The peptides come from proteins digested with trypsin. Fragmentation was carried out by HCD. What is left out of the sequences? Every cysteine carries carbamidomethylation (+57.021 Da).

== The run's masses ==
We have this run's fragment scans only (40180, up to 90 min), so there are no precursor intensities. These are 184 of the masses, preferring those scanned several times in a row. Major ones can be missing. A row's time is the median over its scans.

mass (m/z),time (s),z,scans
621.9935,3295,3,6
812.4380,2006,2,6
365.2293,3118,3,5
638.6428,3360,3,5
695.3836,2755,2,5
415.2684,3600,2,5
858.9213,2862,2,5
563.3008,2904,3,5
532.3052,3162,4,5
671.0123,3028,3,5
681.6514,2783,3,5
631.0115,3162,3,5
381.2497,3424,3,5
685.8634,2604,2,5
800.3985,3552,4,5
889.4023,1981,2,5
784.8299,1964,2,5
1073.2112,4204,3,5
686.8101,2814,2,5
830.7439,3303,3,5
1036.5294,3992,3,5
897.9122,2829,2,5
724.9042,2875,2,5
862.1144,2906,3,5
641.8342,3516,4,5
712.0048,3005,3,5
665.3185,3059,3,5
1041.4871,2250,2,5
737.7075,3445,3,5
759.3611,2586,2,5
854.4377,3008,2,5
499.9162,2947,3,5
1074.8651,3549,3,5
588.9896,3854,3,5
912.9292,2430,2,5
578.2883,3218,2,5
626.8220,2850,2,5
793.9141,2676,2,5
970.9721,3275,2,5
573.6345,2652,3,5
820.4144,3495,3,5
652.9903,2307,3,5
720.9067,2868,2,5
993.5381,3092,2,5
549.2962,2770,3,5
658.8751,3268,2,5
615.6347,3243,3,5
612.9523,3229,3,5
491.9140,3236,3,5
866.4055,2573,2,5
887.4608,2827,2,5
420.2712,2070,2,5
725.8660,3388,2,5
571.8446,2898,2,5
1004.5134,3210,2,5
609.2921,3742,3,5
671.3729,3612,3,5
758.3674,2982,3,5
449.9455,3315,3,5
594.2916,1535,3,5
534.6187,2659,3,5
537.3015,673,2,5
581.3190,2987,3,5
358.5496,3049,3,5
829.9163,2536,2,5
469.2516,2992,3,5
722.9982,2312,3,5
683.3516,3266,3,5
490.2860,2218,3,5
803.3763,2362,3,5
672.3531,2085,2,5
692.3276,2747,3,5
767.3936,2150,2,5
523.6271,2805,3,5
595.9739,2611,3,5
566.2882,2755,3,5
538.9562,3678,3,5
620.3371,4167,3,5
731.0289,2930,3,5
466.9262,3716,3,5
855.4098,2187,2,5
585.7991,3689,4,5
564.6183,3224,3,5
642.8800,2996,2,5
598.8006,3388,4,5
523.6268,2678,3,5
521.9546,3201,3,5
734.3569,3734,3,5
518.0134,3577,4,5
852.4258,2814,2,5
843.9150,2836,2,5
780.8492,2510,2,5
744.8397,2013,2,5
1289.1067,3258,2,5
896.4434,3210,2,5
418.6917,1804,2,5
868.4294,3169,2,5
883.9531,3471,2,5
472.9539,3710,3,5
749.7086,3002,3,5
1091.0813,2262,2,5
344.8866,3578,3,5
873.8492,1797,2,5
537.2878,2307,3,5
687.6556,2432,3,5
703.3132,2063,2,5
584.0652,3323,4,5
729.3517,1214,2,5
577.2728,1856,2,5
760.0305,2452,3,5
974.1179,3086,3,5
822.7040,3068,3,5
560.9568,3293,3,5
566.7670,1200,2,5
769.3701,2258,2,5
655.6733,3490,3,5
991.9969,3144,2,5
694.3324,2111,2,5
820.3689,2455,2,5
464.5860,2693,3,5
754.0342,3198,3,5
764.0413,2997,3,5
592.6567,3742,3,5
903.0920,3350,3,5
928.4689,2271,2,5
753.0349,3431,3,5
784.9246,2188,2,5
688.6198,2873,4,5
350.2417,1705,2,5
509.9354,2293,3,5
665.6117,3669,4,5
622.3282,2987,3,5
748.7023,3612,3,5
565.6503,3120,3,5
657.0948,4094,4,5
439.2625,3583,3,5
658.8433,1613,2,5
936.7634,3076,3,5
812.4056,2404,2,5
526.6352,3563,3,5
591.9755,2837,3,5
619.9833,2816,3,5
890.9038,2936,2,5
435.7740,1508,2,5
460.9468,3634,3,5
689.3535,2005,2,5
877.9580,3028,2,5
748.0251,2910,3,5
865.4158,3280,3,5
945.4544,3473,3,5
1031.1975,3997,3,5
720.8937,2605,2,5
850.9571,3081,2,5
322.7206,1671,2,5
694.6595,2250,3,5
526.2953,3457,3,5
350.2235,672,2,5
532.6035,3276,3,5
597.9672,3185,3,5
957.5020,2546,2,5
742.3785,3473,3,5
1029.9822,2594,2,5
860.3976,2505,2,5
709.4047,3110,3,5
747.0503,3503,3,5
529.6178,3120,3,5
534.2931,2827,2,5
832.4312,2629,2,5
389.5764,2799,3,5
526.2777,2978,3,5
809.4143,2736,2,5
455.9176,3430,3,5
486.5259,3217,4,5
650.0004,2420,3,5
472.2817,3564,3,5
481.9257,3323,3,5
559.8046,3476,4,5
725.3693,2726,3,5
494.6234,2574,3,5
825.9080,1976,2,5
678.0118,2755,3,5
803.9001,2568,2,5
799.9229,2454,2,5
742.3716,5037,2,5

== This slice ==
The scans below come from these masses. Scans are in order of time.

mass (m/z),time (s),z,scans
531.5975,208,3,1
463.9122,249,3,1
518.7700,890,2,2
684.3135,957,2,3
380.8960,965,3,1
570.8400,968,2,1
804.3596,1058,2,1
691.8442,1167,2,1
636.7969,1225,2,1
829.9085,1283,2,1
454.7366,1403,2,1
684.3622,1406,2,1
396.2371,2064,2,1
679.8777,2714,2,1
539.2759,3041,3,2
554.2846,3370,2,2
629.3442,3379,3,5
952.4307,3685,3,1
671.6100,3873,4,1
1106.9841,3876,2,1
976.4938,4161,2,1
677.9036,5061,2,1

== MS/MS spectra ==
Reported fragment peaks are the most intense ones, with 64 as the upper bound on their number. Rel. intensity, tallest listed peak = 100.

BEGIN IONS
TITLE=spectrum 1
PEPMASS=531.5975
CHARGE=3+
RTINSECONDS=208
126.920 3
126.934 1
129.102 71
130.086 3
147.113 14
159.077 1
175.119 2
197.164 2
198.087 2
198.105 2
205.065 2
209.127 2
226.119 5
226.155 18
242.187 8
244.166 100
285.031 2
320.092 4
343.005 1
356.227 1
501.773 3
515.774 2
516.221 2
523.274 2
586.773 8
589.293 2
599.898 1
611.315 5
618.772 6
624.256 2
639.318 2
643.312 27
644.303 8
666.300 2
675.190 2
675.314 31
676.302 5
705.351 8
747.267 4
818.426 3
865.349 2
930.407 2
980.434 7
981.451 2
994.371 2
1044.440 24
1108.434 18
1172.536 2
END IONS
Ranked matches:
1. LKNEM[Oxidation]REIM[Oxidation]GDPK [0.90]
Assigned peaks: 129.102 (y1-H2O+), 130.086 (y1-NH3+), 147.113 (y1+), 226.155 (y2-H2O+), 242.187 (b2+), 244.166 (y2+), 320.092 (internal-M[Oxidation]GD), 356.227 (b3+), 515.774 (b8++), 589.293 (b9++), 644.303 (y11-CH4SO++), 666.300 (b11-H2O++), 675.314 (b11++), 676.302 (y11++)

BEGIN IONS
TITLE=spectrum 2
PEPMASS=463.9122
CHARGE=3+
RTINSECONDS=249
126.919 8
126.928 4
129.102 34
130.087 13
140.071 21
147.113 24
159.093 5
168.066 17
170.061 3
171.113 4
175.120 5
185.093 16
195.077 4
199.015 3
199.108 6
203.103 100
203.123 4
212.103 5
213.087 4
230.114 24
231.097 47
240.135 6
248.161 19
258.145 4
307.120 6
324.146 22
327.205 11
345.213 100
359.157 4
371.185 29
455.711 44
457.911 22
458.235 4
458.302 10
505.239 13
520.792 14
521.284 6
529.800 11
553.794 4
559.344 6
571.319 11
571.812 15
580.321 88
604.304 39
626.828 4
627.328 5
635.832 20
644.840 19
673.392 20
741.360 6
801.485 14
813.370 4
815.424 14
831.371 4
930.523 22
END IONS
Ranked matches:
1. TETQEKNTLPTK [0.99]
Assigned peaks: 129.102 (y1-H2O+), 130.087 (y1-NH3+), 147.113 (y1+), 171.113 (internal-PT-CO), 199.108 (internal-PT), 203.103 (a2+), 212.103 (internal-TQ-H2O), 213.087 (b2-H2O+), 230.114 (internal-TQ), 231.097 (b2+), 240.135 (internal-EK-H2O), 248.161 (y2+), 258.145 (internal-EK), 327.205 (y3-H2O+), 345.213 (y3+), 359.157 (internal-ETQ), 457.911 (prec-H2O+++), 458.235 (prec-NH3+++), 458.302 (y4+), 520.792 (y9-H2O++), 521.284 (y9-NH3++), 529.800 (y9++), 559.344 (y5+), 571.319 (y10-H2O++), 571.812 (y10-NH3++), 580.321 (y10++), 635.832 (y11-H2O++), 644.840 (y11++), 673.392 (y6+), 801.485 (y7+), 813.370 (b7-H2O+), 831.371 (b7+), 930.523 (y8+)

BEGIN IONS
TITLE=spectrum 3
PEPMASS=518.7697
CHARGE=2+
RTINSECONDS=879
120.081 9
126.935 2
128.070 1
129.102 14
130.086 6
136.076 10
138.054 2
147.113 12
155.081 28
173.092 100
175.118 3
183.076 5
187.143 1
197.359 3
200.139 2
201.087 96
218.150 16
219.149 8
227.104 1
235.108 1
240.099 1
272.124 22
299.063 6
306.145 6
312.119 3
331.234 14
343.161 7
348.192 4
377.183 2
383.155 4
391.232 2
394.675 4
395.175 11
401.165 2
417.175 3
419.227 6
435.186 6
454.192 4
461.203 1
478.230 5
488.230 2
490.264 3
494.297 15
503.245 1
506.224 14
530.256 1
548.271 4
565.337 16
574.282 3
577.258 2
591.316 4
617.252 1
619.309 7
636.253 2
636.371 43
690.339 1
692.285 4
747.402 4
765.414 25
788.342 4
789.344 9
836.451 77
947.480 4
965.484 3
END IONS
Ranked matches:
1. AEAEAAYIAK [0.99]
Assigned peaks: 129.102 (y1-H2O+), 130.086 (y1-NH3+), 136.076 (Imm-Y), 147.113 (y1+), 173.092 (a2+), 183.076 (b2-H2O+), 200.139 (y2-H2O+), 201.087 (b2+), 218.150 (y2+), 235.108 (internal-AY), 272.124 (b3+), 306.145 (internal-AAY), 331.234 (y3+), 343.161 (internal-AEAA), 348.192 (internal-AYI), 383.155 (b4-H2O+), 401.165 (b4+), 419.227 (internal-AAYI), 435.186 (internal-EAAY), 454.192 (b5-H2O+), 494.297 (y4+), 565.337 (y5+), 636.371 (y6+), 747.402 (y7-H2O+), 765.414 (y7+), 836.451 (y8+), 947.480 (y9-H2O+), 965.484 (y9+)

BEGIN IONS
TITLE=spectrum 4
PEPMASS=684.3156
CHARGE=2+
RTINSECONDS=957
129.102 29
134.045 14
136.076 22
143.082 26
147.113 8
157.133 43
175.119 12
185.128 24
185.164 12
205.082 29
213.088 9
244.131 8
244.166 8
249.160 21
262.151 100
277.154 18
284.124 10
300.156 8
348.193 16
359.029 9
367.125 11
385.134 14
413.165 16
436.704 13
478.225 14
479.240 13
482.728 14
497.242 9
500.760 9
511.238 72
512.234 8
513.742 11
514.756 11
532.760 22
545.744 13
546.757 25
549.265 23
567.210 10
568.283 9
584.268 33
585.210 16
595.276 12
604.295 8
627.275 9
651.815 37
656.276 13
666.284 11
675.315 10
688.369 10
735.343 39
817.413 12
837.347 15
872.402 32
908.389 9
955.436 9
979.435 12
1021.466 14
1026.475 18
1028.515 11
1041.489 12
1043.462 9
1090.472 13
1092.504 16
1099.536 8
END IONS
Ranked matches:
1. IYAM[Oxidation]HWATDSR as its M+1 isotope [0.99]
Assigned peaks: 136.076 (Imm-Y), 175.119 (y1+), 249.160 (a2+), 262.151 (y2+), 277.154 (b2+), 348.193 (b3+), 436.704 (y7++), 478.225 (y4+), 513.742 (y9-CH4SO++), 545.744 (y9++), 549.265 (y5+), 595.276 (y10-CH4SO++), 627.275 (y10++), 651.815 (prec-CH4SO++), 735.343 (y6+), 872.402 (y7+), 955.436 (y8-CH4SO+), 1026.475 (y9-CH4SO+), 1090.472 (y9+)

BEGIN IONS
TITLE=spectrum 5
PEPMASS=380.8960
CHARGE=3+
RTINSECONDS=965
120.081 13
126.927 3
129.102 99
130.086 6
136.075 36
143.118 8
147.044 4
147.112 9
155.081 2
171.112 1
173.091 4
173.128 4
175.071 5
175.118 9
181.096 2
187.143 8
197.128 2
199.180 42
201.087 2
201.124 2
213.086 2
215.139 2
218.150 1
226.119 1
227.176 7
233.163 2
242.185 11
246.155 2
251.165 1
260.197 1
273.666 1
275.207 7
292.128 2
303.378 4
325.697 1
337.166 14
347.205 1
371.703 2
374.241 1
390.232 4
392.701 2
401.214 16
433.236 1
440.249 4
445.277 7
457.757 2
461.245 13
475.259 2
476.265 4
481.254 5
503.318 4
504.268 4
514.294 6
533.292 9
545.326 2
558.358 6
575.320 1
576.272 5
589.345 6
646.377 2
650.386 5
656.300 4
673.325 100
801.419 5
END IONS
Ranked matches:
1. LILKPDNTAR [0.99]
Assigned peaks: 155.081 (internal-TA-H2O), 173.091 (internal-TA), 175.118 (y1+), 199.180 (a2+), 213.086 (internal-PD), 227.176 (b2+), 242.185 (internal-LK), 246.155 (y2+), 337.166 (y6++), 347.205 (y3+), 392.701 (y7-NH3++), 401.214 (y7++), 457.757 (y8++), 461.245 (y4+), 514.294 (y9++), 576.272 (y5+), 656.300 (y6-NH3+), 673.325 (y6+), 801.419 (y7+)

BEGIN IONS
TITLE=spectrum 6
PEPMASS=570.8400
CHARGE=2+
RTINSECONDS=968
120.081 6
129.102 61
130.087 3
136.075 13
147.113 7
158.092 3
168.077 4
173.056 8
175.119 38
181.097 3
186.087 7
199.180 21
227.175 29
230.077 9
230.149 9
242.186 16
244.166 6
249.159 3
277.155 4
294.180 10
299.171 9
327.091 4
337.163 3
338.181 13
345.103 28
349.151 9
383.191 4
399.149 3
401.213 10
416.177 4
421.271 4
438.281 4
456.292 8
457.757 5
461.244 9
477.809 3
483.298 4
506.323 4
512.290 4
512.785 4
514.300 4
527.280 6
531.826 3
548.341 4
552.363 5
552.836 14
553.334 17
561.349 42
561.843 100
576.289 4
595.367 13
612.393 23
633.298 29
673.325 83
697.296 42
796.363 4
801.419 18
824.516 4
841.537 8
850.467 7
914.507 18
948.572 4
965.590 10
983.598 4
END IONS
Same neutral mass as scan 5, at another charge and at about the same time. The peaks in common include scan 5's y1+, y4+, y6+, y6++, y7+, y7++, y8++ and y9++.
Ranked matches:
1. LILKPDNTAR [0.98]
Assigned peaks: 158.092 (y1-NH3+), 175.119 (y1+), 199.180 (a2+), 227.175 (b2+), 337.163 (y6++), 401.213 (y7++), 457.757 (y8++), 461.244 (y4+), 514.300 (y9++), 673.325 (y6+), 801.419 (y7+), 914.507 (y8+)

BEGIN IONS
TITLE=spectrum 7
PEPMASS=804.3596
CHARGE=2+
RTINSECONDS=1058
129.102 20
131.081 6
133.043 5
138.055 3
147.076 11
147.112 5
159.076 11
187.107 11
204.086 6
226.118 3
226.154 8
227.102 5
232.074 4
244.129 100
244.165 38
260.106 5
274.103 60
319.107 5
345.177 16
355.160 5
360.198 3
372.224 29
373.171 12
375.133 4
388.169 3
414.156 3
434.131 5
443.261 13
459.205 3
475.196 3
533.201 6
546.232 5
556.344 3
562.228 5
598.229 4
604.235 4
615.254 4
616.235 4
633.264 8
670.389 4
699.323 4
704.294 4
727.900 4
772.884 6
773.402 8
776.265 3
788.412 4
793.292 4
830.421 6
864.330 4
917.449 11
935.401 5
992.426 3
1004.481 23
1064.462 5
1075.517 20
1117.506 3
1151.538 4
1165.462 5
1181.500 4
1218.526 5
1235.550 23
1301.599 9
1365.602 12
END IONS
Ranked matches:
1. SADVCASSCNLAKPQ [0.99]
Assigned peaks: 131.081 (a2+), 133.043 (Imm-C(cam)), 147.076 (y1+), 159.076 (b2+), 226.118 (y2-H2O+), 226.154 (internal-KP), 227.102 (y2-NH3+), 232.074 (internal-CA), 244.129 (y2+), 260.106 (internal-VC), 274.103 (b3+), 319.107 (internal-CAS), 345.177 (a4+), 355.160 (b4-H2O+), 372.224 (y3+), 373.171 (b4+), 375.133 (internal-DVC), 443.261 (y4+), 459.205 (internal-CNLA), 475.196 (internal-SCNL), 533.201 (b5+), 556.344 (y5+), 604.235 (b6+), 670.389 (y6+), 830.421 (y7+), 917.449 (y8+), 1004.481 (y9+), 1075.517 (y10+), 1165.462 (b11+), 1218.526 (y11-NH3+), 1235.550 (y11+)

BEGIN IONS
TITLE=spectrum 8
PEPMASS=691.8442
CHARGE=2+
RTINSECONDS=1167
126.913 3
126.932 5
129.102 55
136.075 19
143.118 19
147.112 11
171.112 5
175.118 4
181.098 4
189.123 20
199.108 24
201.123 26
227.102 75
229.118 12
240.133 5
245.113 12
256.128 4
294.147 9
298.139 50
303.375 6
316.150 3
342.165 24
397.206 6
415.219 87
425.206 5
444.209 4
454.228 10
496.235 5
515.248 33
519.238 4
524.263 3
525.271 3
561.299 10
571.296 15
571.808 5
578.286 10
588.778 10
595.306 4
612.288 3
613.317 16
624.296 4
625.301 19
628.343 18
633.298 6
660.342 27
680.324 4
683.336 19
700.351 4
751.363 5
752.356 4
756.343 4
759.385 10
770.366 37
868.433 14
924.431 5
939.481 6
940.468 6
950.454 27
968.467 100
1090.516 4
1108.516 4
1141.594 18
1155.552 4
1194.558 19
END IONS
Ranked matches:
1. KEGEAPASPTPEAV [0.99]
Assigned peaks: 171.112 (y2-H2O+), 181.098 (internal-PT-H2O), 189.123 (y2+), 199.108 (internal-PT), 227.102 (internal-PE), 240.133 (b2-H2O+), 256.128 (internal-PAS), 298.139 (b3-NH3+), 342.165 (b7++), 397.206 (y4-H2O+), 415.219 (y4+), 425.206 (b9-H2O++), 444.209 (b4+), 454.228 (internal-PASPT), 515.248 (b5+), 524.263 (b11-H2O++), 588.778 (b12-H2O++), 595.306 (y6-H2O+), 612.288 (b6+), 613.317 (y6+), 624.296 (b13-H2O++), 633.298 (b13++), 683.336 (b7+), 700.351 (y7+), 752.356 (b8-H2O+), 770.366 (b8+), 868.433 (y9+), 939.481 (y10+), 940.468 (a10+), 950.454 (b10-H2O+), 968.467 (b10+), 1194.558 (b12+)

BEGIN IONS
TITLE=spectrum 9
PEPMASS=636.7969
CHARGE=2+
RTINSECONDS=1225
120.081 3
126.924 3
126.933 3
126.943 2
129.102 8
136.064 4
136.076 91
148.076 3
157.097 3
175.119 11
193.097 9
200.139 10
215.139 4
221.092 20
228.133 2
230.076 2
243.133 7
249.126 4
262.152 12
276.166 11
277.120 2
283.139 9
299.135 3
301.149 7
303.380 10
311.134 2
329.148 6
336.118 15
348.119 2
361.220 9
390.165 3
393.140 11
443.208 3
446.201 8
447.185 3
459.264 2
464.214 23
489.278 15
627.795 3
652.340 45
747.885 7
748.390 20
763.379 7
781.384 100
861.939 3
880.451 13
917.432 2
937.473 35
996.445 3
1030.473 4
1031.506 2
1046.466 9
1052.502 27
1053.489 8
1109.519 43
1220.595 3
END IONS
Ranked matches:
1. YGDGVEYQVSR [0.99]
Assigned peaks: 129.102 (internal-GV-CO), 136.076 (Imm-Y), 157.097 (internal-GV), 175.119 (y1+), 193.097 (a2+), 200.139 (internal-QV-CO), 221.092 (b2+), 228.133 (internal-QV), 230.076 (internal-GDG), 262.152 (y2+), 329.148 (internal-GDGV), 336.118 (b3+), 361.220 (y3+), 393.140 (b4+), 489.278 (y4+), 627.795 (prec-H2O++), 652.340 (y5+), 763.379 (y6-H2O+), 781.384 (y6+), 880.451 (y7+), 937.473 (y8+), 1052.502 (y9+), 1109.519 (y10+)

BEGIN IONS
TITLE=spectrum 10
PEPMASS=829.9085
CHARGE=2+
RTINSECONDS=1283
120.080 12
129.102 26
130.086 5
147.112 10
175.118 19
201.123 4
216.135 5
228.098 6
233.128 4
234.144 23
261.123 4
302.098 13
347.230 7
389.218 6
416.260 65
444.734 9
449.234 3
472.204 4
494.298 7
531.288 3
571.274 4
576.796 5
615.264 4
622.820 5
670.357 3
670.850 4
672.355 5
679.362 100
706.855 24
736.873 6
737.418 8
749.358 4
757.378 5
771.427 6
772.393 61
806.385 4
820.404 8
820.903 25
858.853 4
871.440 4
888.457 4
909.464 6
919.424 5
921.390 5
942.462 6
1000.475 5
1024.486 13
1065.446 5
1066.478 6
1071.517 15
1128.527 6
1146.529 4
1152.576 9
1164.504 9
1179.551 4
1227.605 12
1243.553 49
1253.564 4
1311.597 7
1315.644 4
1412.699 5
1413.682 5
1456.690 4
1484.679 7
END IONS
Ranked matches:
1. DADIGVAESNRDAGIR [0.99]
Assigned peaks: 175.118 (y1+), 302.098 (b3+), 416.260 (y4+), 444.734 (y8++), 472.204 (b5+), 531.288 (y5+), 571.274 (b6+), 622.820 (y12++), 670.357 (y6-NH3+), 670.850 (y13-NH3++), 679.362 (y13++), 736.873 (y14++), 772.393 (y15++), 820.903 (prec-H2O++), 871.440 (y8-NH3+), 888.457 (y8+), 1000.475 (y9-NH3+), 1071.517 (y10-NH3+), 1128.527 (b11+), 1227.605 (y12-NH3+), 1243.553 (b12+)

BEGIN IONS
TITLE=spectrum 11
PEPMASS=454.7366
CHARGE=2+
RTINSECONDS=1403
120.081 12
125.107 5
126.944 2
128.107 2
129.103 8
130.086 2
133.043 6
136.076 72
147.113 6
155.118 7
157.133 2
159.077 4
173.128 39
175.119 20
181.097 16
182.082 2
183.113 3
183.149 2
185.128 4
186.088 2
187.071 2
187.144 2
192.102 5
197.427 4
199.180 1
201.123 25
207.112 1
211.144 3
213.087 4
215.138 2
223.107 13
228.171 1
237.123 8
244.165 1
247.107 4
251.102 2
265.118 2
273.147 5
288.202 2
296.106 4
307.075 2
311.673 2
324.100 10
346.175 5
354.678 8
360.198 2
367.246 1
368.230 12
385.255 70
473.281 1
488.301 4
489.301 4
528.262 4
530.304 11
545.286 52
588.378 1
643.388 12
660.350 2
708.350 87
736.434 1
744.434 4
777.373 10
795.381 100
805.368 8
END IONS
Ranked matches:
1. LSYCPLR [0.99]
Assigned peaks: 133.043 (Imm-C(cam)), 136.076 (Imm-Y), 173.128 (a2+), 175.119 (y1+), 183.113 (b2-H2O+), 183.149 (internal-PL-CO), 201.123 (b2+), 211.144 (internal-PL), 223.107 (internal-SY-CO), 251.102 (internal-SY), 273.147 (y4++), 288.202 (y2+), 296.106 (internal-YC-CO), 324.100 (internal-YC), 346.175 (b3-H2O+), 354.678 (y5++), 367.246 (y3-H2O+), 368.230 (y3-NH3+), 385.255 (y3+), 528.262 (y4-NH3+), 545.286 (y4+), 708.350 (y5+), 777.373 (y6-H2O+), 795.381 (y6+)

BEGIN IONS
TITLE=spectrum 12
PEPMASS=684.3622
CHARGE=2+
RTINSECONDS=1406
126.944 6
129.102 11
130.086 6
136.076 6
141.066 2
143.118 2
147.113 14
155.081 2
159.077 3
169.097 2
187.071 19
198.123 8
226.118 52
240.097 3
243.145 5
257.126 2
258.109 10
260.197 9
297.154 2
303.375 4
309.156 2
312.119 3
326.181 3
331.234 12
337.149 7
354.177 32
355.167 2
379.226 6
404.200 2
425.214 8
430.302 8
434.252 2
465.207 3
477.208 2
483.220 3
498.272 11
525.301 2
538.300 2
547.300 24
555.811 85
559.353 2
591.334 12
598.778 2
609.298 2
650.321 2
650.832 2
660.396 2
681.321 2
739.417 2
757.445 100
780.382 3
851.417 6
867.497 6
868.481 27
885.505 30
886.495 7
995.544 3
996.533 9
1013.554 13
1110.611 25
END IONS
Ranked matches:
1. ADAPQQPTEVALK [0.99]
Assigned peaks: 129.102 (y1-H2O+), 130.086 (y1-NH3+), 147.113 (y1+), 159.077 (a2+), 169.097 (internal-AP), 187.071 (b2+), 198.123 (internal-PQ-CO), 226.118 (internal-PQ), 240.097 (b3-H2O+), 257.126 (internal-QQ), 258.109 (b3+), 260.197 (y2+), 297.154 (internal-APQ), 331.234 (y3+), 337.149 (b4-H2O+), 354.177 (internal-PQQ), 379.226 (y7++), 425.214 (internal-APQQ), 430.302 (y4+), 434.252 (y8-H2O++), 465.207 (b5-H2O+), 483.220 (b5+), 547.300 (y10-NH3++), 555.811 (y10++), 591.334 (y11++), 660.396 (y6+), 681.321 (internal-PQQPTE), 757.445 (y7+), 867.497 (y8-H2O+), 868.481 (y8-NH3+), 885.505 (y8+), 995.544 (y9-H2O+), 996.533 (y9-NH3+), 1013.554 (y9+), 1110.611 (y10+)

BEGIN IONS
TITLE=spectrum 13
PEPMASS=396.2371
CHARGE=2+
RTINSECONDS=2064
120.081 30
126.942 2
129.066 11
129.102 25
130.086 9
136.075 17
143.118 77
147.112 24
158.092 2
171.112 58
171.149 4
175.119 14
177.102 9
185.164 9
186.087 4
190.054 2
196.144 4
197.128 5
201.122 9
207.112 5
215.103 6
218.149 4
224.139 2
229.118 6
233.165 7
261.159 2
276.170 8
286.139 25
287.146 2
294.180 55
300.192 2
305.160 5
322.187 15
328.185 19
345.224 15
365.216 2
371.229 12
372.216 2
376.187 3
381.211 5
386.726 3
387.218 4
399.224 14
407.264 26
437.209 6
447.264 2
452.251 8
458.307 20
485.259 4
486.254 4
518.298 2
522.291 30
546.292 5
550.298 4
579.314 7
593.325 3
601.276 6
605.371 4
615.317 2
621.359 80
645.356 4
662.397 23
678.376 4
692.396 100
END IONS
Ranked matches:
1. VAVDIFK [0.98]
Assigned peaks: 120.081 (Imm-F), 129.102 (y1-H2O+), 130.086 (y1-NH3+), 143.118 (a2+), 147.112 (y1+), 171.112 (b2+), 201.122 (internal-DI-CO), 215.103 (internal-VD), 229.118 (internal-DI), 233.165 (internal-IF-CO), 261.159 (internal-IF), 276.170 (y2-H2O+), 286.139 (internal-AVD), 294.180 (y2+), 328.185 (internal-VDI), 376.187 (internal-DIF), 399.224 (internal-AVDI), 407.264 (y3+), 522.291 (y4+), 621.359 (y5+), 645.356 (b6+), 692.396 (y6+)

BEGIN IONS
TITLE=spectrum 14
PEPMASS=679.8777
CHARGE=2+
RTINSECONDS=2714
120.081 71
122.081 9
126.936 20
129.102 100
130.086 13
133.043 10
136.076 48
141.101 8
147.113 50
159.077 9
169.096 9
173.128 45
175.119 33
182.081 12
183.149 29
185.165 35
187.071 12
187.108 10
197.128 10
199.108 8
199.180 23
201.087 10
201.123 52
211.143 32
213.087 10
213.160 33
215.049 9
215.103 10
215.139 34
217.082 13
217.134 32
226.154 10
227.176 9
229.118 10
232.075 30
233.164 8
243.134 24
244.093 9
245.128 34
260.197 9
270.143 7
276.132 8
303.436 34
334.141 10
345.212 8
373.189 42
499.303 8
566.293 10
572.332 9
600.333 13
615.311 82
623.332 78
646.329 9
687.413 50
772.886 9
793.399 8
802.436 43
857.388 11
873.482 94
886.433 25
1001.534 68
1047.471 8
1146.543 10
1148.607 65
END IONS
Ranked matches:
1. IPFQADGTVALAR [0.95]
Assigned peaks: 120.081 (Imm-F), 175.119 (y1+), 183.149 (a2+), 211.143 (b2+), 244.093 (internal-ADG), 373.189 (internal-PFQ), 566.293 (y11-NH3++), 623.332 (y12++), 687.413 (y7+), 802.436 (y8+), 873.482 (y9+), 1001.534 (y10+), 1148.607 (y11+)

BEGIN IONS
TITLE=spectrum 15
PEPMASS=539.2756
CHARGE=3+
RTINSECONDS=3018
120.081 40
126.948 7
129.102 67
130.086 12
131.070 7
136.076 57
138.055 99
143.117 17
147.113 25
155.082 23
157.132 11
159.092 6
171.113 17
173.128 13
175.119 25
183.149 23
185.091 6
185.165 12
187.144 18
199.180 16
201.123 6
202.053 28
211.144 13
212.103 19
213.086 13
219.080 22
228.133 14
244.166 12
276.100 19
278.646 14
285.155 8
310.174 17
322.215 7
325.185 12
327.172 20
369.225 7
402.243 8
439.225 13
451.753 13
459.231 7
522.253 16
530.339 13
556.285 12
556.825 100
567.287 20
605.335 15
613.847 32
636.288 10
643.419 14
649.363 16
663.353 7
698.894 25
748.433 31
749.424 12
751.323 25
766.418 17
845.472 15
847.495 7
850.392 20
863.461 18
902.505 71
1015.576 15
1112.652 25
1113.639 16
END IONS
Ranked matches:
1. GKWSPPLVDNPDYK [0.99]
Assigned peaks: 129.102 (y1-H2O+), 130.086 (y1-NH3+), 136.076 (Imm-Y), 147.113 (y1+), 159.092 (Imm-W), 278.646 (b5++), 310.174 (y2+), 327.172 (b6++), 459.231 (b4+), 522.253 (y4+), 556.285 (b5+), 636.288 (y5+), 751.323 (y6+), 766.418 (b7+), 850.392 (y7+)
Apparently also in the isolation window: AM[Oxidation]GLNPLGSDLKQVR, charge 3, m/z 538.96; its peaks: 175.119 (y1+), 219.080 (b2+), 276.100 (b3+), 402.243 (y3+), 530.339 (y4+), 643.419 (y5+), 902.505 (y8+)

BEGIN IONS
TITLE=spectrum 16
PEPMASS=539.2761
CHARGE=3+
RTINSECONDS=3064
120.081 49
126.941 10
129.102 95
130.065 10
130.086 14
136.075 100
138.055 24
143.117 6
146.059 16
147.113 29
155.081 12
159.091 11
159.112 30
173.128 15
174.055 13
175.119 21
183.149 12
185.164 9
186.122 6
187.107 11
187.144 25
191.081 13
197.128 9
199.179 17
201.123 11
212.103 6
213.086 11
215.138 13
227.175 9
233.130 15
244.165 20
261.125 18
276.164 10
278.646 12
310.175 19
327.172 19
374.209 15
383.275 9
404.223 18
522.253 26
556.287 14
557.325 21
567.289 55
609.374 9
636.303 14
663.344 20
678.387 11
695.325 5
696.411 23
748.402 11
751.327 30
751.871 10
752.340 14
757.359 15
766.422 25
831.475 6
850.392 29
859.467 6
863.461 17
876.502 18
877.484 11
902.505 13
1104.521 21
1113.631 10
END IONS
The same precursor as scan 15. The peaks in common include scan 15's b6++, b7+, y1+, y2+, y4+, y5+, y6+ and y7+.
Ranked matches:
1. GKWSPPLVDNPDYK [0.99]
Assigned peaks: 129.102 (y1-H2O+), 130.086 (y1-NH3+), 136.075 (Imm-Y), 147.113 (y1+), 159.091 (Imm-W), 186.122 (b2+), 278.646 (b5++), 310.175 (y2+), 327.172 (b6++), 522.253 (y4+), 556.287 (b5+), 636.303 (y5+), 748.402 (b7-H2O+), 751.327 (y6+), 766.422 (b7+), 850.392 (y7+)

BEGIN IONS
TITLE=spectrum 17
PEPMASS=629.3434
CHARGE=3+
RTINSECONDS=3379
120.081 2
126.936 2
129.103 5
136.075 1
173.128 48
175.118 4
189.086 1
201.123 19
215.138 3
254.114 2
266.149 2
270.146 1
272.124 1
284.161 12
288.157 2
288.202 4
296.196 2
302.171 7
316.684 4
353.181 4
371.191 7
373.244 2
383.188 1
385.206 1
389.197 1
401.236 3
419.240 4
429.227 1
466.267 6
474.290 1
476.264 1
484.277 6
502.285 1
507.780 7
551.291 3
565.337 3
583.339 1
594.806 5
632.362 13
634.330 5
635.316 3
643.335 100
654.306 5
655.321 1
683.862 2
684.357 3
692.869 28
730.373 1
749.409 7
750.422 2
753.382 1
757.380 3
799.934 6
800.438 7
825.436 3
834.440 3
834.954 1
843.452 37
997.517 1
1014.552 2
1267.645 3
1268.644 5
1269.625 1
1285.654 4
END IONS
Ranked matches:
1. TVSTLVPSSPGIDGRPFR [0.99]
Assigned peaks: 120.081 (Imm-F), 173.128 (a2+), 175.118 (y1+), 189.086 (internal-ST), 201.123 (b2+), 215.138 (internal-TL), 254.114 (internal-PSS-H2O), 266.149 (internal-VPS-H2O), 270.146 (b3-H2O+), 272.124 (internal-PSS), 284.161 (internal-VPS), 288.157 (b3+), 302.171 (internal-STL), 316.684 (y5++), 371.191 (b4-H2O+), 389.197 (b4+), 401.236 (internal-VSTL), 419.240 (y3+), 474.290 (a5+), 484.277 (b5-H2O+), 502.285 (b5+), 507.780 (y9++), 551.291 (y10++), 583.339 (b6-H2O+), 594.806 (y11++), 632.362 (y5+), 634.330 (y12-H2O++), 643.335 (y12++), 683.862 (y13-H2O++), 684.357 (y13-NH3++), 692.869 (y13++), 749.409 (y14++), 799.934 (y15++), 800.438 (y15++ M+1), 834.440 (y16-H2O++), 843.452 (y16++), 997.517 (y9-NH3+), 1014.552 (y9+), 1267.645 (y12-H2O+), 1268.644 (y12-NH3+), 1285.654 (y12+)

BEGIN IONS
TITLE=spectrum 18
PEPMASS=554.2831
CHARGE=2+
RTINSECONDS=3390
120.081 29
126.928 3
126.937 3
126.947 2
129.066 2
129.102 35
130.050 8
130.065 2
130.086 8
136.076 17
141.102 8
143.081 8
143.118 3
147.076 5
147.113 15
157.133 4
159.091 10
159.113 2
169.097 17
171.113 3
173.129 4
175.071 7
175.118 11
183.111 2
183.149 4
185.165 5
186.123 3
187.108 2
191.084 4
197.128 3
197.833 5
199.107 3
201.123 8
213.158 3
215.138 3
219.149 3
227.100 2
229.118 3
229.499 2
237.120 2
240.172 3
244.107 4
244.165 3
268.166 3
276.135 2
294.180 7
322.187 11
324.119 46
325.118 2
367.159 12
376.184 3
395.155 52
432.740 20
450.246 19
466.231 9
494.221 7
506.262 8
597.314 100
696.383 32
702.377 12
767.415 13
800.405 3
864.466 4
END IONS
Ranked matches:
1. QDPAVFQFR [0.99]
Assigned peaks: 120.081 (Imm-F), 141.102 (internal-PA-CO), 143.118 (internal-AV-CO), 169.097 (internal-PA), 171.113 (internal-AV), 175.118 (y1+), 268.166 (internal-PAV), 276.135 (internal-FQ), 322.187 (y2+), 324.119 (b3-NH3+), 395.155 (b4-NH3+), 432.740 (y7++), 450.246 (y3+), 494.221 (b5-NH3+), 597.314 (y4+), 696.383 (y5+), 767.415 (y6+), 864.466 (y7+)

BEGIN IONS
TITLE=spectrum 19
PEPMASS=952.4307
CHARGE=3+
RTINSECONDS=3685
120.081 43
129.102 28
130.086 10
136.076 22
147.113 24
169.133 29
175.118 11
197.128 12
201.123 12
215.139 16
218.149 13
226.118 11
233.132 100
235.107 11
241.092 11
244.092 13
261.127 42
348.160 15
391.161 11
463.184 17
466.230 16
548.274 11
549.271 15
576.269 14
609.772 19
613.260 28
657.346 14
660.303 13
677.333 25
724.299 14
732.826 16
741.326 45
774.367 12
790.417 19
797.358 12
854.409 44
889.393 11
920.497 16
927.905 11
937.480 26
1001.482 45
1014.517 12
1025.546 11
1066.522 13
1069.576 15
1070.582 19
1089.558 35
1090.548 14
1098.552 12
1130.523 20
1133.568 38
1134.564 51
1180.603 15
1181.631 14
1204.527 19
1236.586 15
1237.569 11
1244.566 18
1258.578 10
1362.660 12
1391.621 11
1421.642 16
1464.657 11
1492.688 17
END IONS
Ranked matches:
1. M[Oxidation]ISDIDKDGSGTIDFNEFLQM[Dioxidation]MTAK [0.50]
2. M[Oxidation]ISDIDKDGSGTIDFNEFLQMM[Dioxidation]TAK [0.40]
Too few site-determining ions to place the modification firmly.
Assigned peaks under the best match: 120.081 (Imm-F), 129.102 (y1-H2O+), 130.086 (y1-NH3+), 147.113 (y1+), 197.128 (b2-CH4SO+), 201.123 (y2-NH3+), 215.139 (internal-TI), 218.149 (y2+), 233.132 (a2+), 244.092 (internal-NE), 261.127 (b2+), 348.160 (b3+), 391.161 (internal-FNE), 463.184 (b4+), 548.274 (a5+), 576.269 (b5+), 609.772 (b12-H2O++), 613.260 (y5+), 724.299 (y6-NH3+), 732.826 (b14++), 741.326 (y6+), 797.358 (b15-H2O++), 854.409 (y7+), 927.905 (b17++), 1001.482 (y8+), 1130.523 (y9+), 1244.566 (y10+), 1391.621 (y11+), 1464.657 (b14+)

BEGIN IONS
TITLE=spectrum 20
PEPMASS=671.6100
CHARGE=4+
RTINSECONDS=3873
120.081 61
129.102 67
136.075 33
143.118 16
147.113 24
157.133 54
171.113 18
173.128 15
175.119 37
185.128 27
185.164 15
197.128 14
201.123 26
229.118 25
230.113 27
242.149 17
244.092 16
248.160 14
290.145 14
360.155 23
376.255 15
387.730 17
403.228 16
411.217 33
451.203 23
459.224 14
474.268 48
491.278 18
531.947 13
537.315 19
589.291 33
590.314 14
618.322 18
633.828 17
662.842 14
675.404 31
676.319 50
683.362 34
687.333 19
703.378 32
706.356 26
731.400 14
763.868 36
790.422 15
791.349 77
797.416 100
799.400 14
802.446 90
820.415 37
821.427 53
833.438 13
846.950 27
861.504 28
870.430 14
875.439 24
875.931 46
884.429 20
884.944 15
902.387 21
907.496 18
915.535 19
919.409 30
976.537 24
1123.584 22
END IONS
Ranked matches:
1. AIFKENVIQLDSSNFDSVALDKTK as its M+1 isotope [0.98]
Assigned peaks: 120.081 (Imm-F), 129.102 (y1-H2O+), 147.113 (y1+), 157.133 (a2+), 185.128 (b2+), 248.160 (y2+), 376.255 (y3+), 491.278 (y4+), 662.842 (y12++), 675.404 (y6+), 703.378 (b6+), 706.356 (y13++), 763.868 (y14++), 802.446 (b7+), 820.415 (y15++), 833.438 (y22+++), 861.504 (y8+), 875.439 (y16-H2O++), 875.931 (y16-NH3++), 884.429 (y16++), 915.535 (b8+), 976.537 (y9+), 1123.584 (y10+)

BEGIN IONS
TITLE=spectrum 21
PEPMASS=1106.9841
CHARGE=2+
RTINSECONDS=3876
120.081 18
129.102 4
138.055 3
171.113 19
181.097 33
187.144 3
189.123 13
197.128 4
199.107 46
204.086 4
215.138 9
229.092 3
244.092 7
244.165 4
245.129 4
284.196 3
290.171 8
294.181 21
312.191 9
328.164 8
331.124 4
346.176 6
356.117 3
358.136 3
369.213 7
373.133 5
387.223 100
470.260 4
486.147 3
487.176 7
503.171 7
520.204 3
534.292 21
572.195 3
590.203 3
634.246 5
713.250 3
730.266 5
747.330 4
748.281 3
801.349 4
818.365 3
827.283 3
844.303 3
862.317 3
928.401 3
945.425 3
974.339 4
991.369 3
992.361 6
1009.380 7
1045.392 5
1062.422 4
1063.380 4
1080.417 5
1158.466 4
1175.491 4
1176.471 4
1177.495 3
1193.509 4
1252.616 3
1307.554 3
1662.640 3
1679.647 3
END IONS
Ranked matches:
1. GDSNESGTNFALNNEEFPTLG [0.99]
Assigned peaks: 120.081 (Imm-F), 171.113 (y2-H2O+), 181.097 (internal-PT-H2O), 187.144 (internal-TL-CO), 189.123 (y2+), 197.128 (internal-TL-H2O), 199.107 (internal-PT), 215.138 (internal-TL), 229.092 (internal-NN), 244.092 (internal-NE), 245.129 (internal-FP), 290.171 (y3+), 294.181 (internal-PTL-H2O), 312.191 (internal-PTL), 328.164 (internal-FPT-H2O), 331.124 (internal-SNE), 346.176 (internal-FPT), 356.117 (b4-H2O+), 358.136 (internal-NNE), 369.213 (y4-H2O+), 373.133 (internal-NEE), 387.223 (y4+), 486.147 (b5-NH3+), 487.176 (internal-NNEE), 503.171 (b5+), 520.204 (internal-NEEF), 534.292 (y5+), 572.195 (b6-H2O+), 590.203 (b6+), 730.266 (b8-H2O+), 748.281 (b8+), 844.303 (b9-H2O+), 862.317 (b9+), 991.369 (b10-H2O+), 992.361 (b10-NH3+), 1009.380 (b10+), 1062.422 (b11-H2O+), 1063.380 (b11-NH3+), 1080.417 (b11+), 1175.491 (b12-H2O+), 1176.471 (b12-NH3+), 1193.509 (b12+), 1307.554 (b13+), 1662.640 (b16-NH3+)

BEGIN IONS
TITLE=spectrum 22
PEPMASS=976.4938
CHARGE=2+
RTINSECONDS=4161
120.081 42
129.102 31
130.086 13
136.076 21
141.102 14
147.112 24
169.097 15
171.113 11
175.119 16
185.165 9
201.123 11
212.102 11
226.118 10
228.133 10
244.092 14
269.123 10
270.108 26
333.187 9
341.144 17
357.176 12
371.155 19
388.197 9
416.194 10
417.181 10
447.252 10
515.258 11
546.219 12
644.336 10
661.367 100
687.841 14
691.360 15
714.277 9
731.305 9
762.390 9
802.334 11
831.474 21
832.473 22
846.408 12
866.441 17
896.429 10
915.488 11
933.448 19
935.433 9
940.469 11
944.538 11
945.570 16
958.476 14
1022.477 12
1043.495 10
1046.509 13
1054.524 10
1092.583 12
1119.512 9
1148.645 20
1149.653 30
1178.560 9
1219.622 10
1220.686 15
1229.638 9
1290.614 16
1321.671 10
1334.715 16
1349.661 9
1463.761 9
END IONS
Ranked matches:
1. APGDFENAGFLGIPNGFVK as its M+2 isotope [0.90]
2. APGDFEN[Deamidated]AGFLGIPNGFVK as its M+1 isotope [0.10]
Deamidation and a 13C precursor both add about 1 Da.
Assigned peaks under the best match: 120.081 (Imm-F), 129.102 (y1-H2O+), 130.086 (y1-NH3+), 141.102 (a2+), 147.112 (y1+), 169.097 (b2+), 226.118 (b3+), 269.123 (internal-PNG), 270.108 (internal-PGD), 341.144 (b4+), 416.194 (internal-PNGF), 515.258 (internal-PNGFV), 546.219 (internal-PGDFE), 644.336 (y6-NH3+), 661.367 (y6+), 714.277 (b7-NH3+), 731.305 (b7+), 802.334 (b8+), 831.474 (y8+), 832.473 (y8+ M+1), 1119.512 (b11+), 1148.645 (y11+), 1149.653 (y11+ M+1)

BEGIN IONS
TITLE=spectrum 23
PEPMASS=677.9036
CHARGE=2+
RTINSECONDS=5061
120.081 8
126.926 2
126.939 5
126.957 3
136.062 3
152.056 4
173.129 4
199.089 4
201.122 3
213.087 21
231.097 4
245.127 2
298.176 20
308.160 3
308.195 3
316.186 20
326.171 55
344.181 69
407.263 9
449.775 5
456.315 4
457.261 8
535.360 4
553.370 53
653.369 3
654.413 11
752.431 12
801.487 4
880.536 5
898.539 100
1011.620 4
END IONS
Ranked matches:
1. [Acetyl]-TSLLPFTPPIVK [0.99]
Assigned peaks: 120.081 (Imm-F), 173.129 (internal-SL-CO), 201.122 (internal-SL), 213.087 (b2-H2O+), 231.097 (b2+), 245.127 (internal-PF), 308.195 (internal-PPI), 316.186 (a3+), 326.171 (b3-H2O+), 344.181 (b3+), 407.263 (internal-PPIV), 449.775 (y8++), 456.315 (y4+), 457.261 (b4+), 553.370 (y5+), 653.369 (internal-PFTPPI), 654.413 (y6+), 801.487 (y7+), 880.536 (y8-H2O+), 898.539 (y8+), 1011.620 (y9+)

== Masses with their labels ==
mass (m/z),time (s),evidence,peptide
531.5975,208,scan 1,LKNEM[Oxidation]REIM[Oxidation]GDPK
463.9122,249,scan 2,TETQEKNTLPTK
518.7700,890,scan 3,AEAEAAYIAK
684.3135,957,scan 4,IYAM[Oxidation]HWATDSR as its M+1 isotope
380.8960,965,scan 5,LILKPDNTAR
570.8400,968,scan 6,LILKPDNTAR
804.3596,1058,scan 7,SADVCASSCNLAKPQ
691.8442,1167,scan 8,KEGEAPASPTPEAV
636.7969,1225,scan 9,YGDGVEYQVSR
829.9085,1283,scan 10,DADIGVAESNRDAGIR
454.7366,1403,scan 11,LSYCPLR
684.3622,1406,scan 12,ADAPQQPTEVALK
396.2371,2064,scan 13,VAVDIFK
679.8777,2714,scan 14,IPFQADGTVALAR
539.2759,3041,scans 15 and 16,GKWSPPLVDNPDYK
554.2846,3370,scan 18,QDPAVFQFR
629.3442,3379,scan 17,TVSTLVPSSPGIDGRPFR
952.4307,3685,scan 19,M[Oxidation]ISDIDKDGSGTIDFNEFLQM[Dioxidation]MTAK (site uncertain)
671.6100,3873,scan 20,AIFKENVIQLDSSNFDSVALDKTK as its M+1 isotope
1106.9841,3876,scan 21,GDSNESGTNFALNNEEFPTLG
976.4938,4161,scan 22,APGDFENAGFLGIPNGFVK as its M+2 isotope
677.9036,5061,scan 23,[Acetyl]-TSLLPFTPPIVK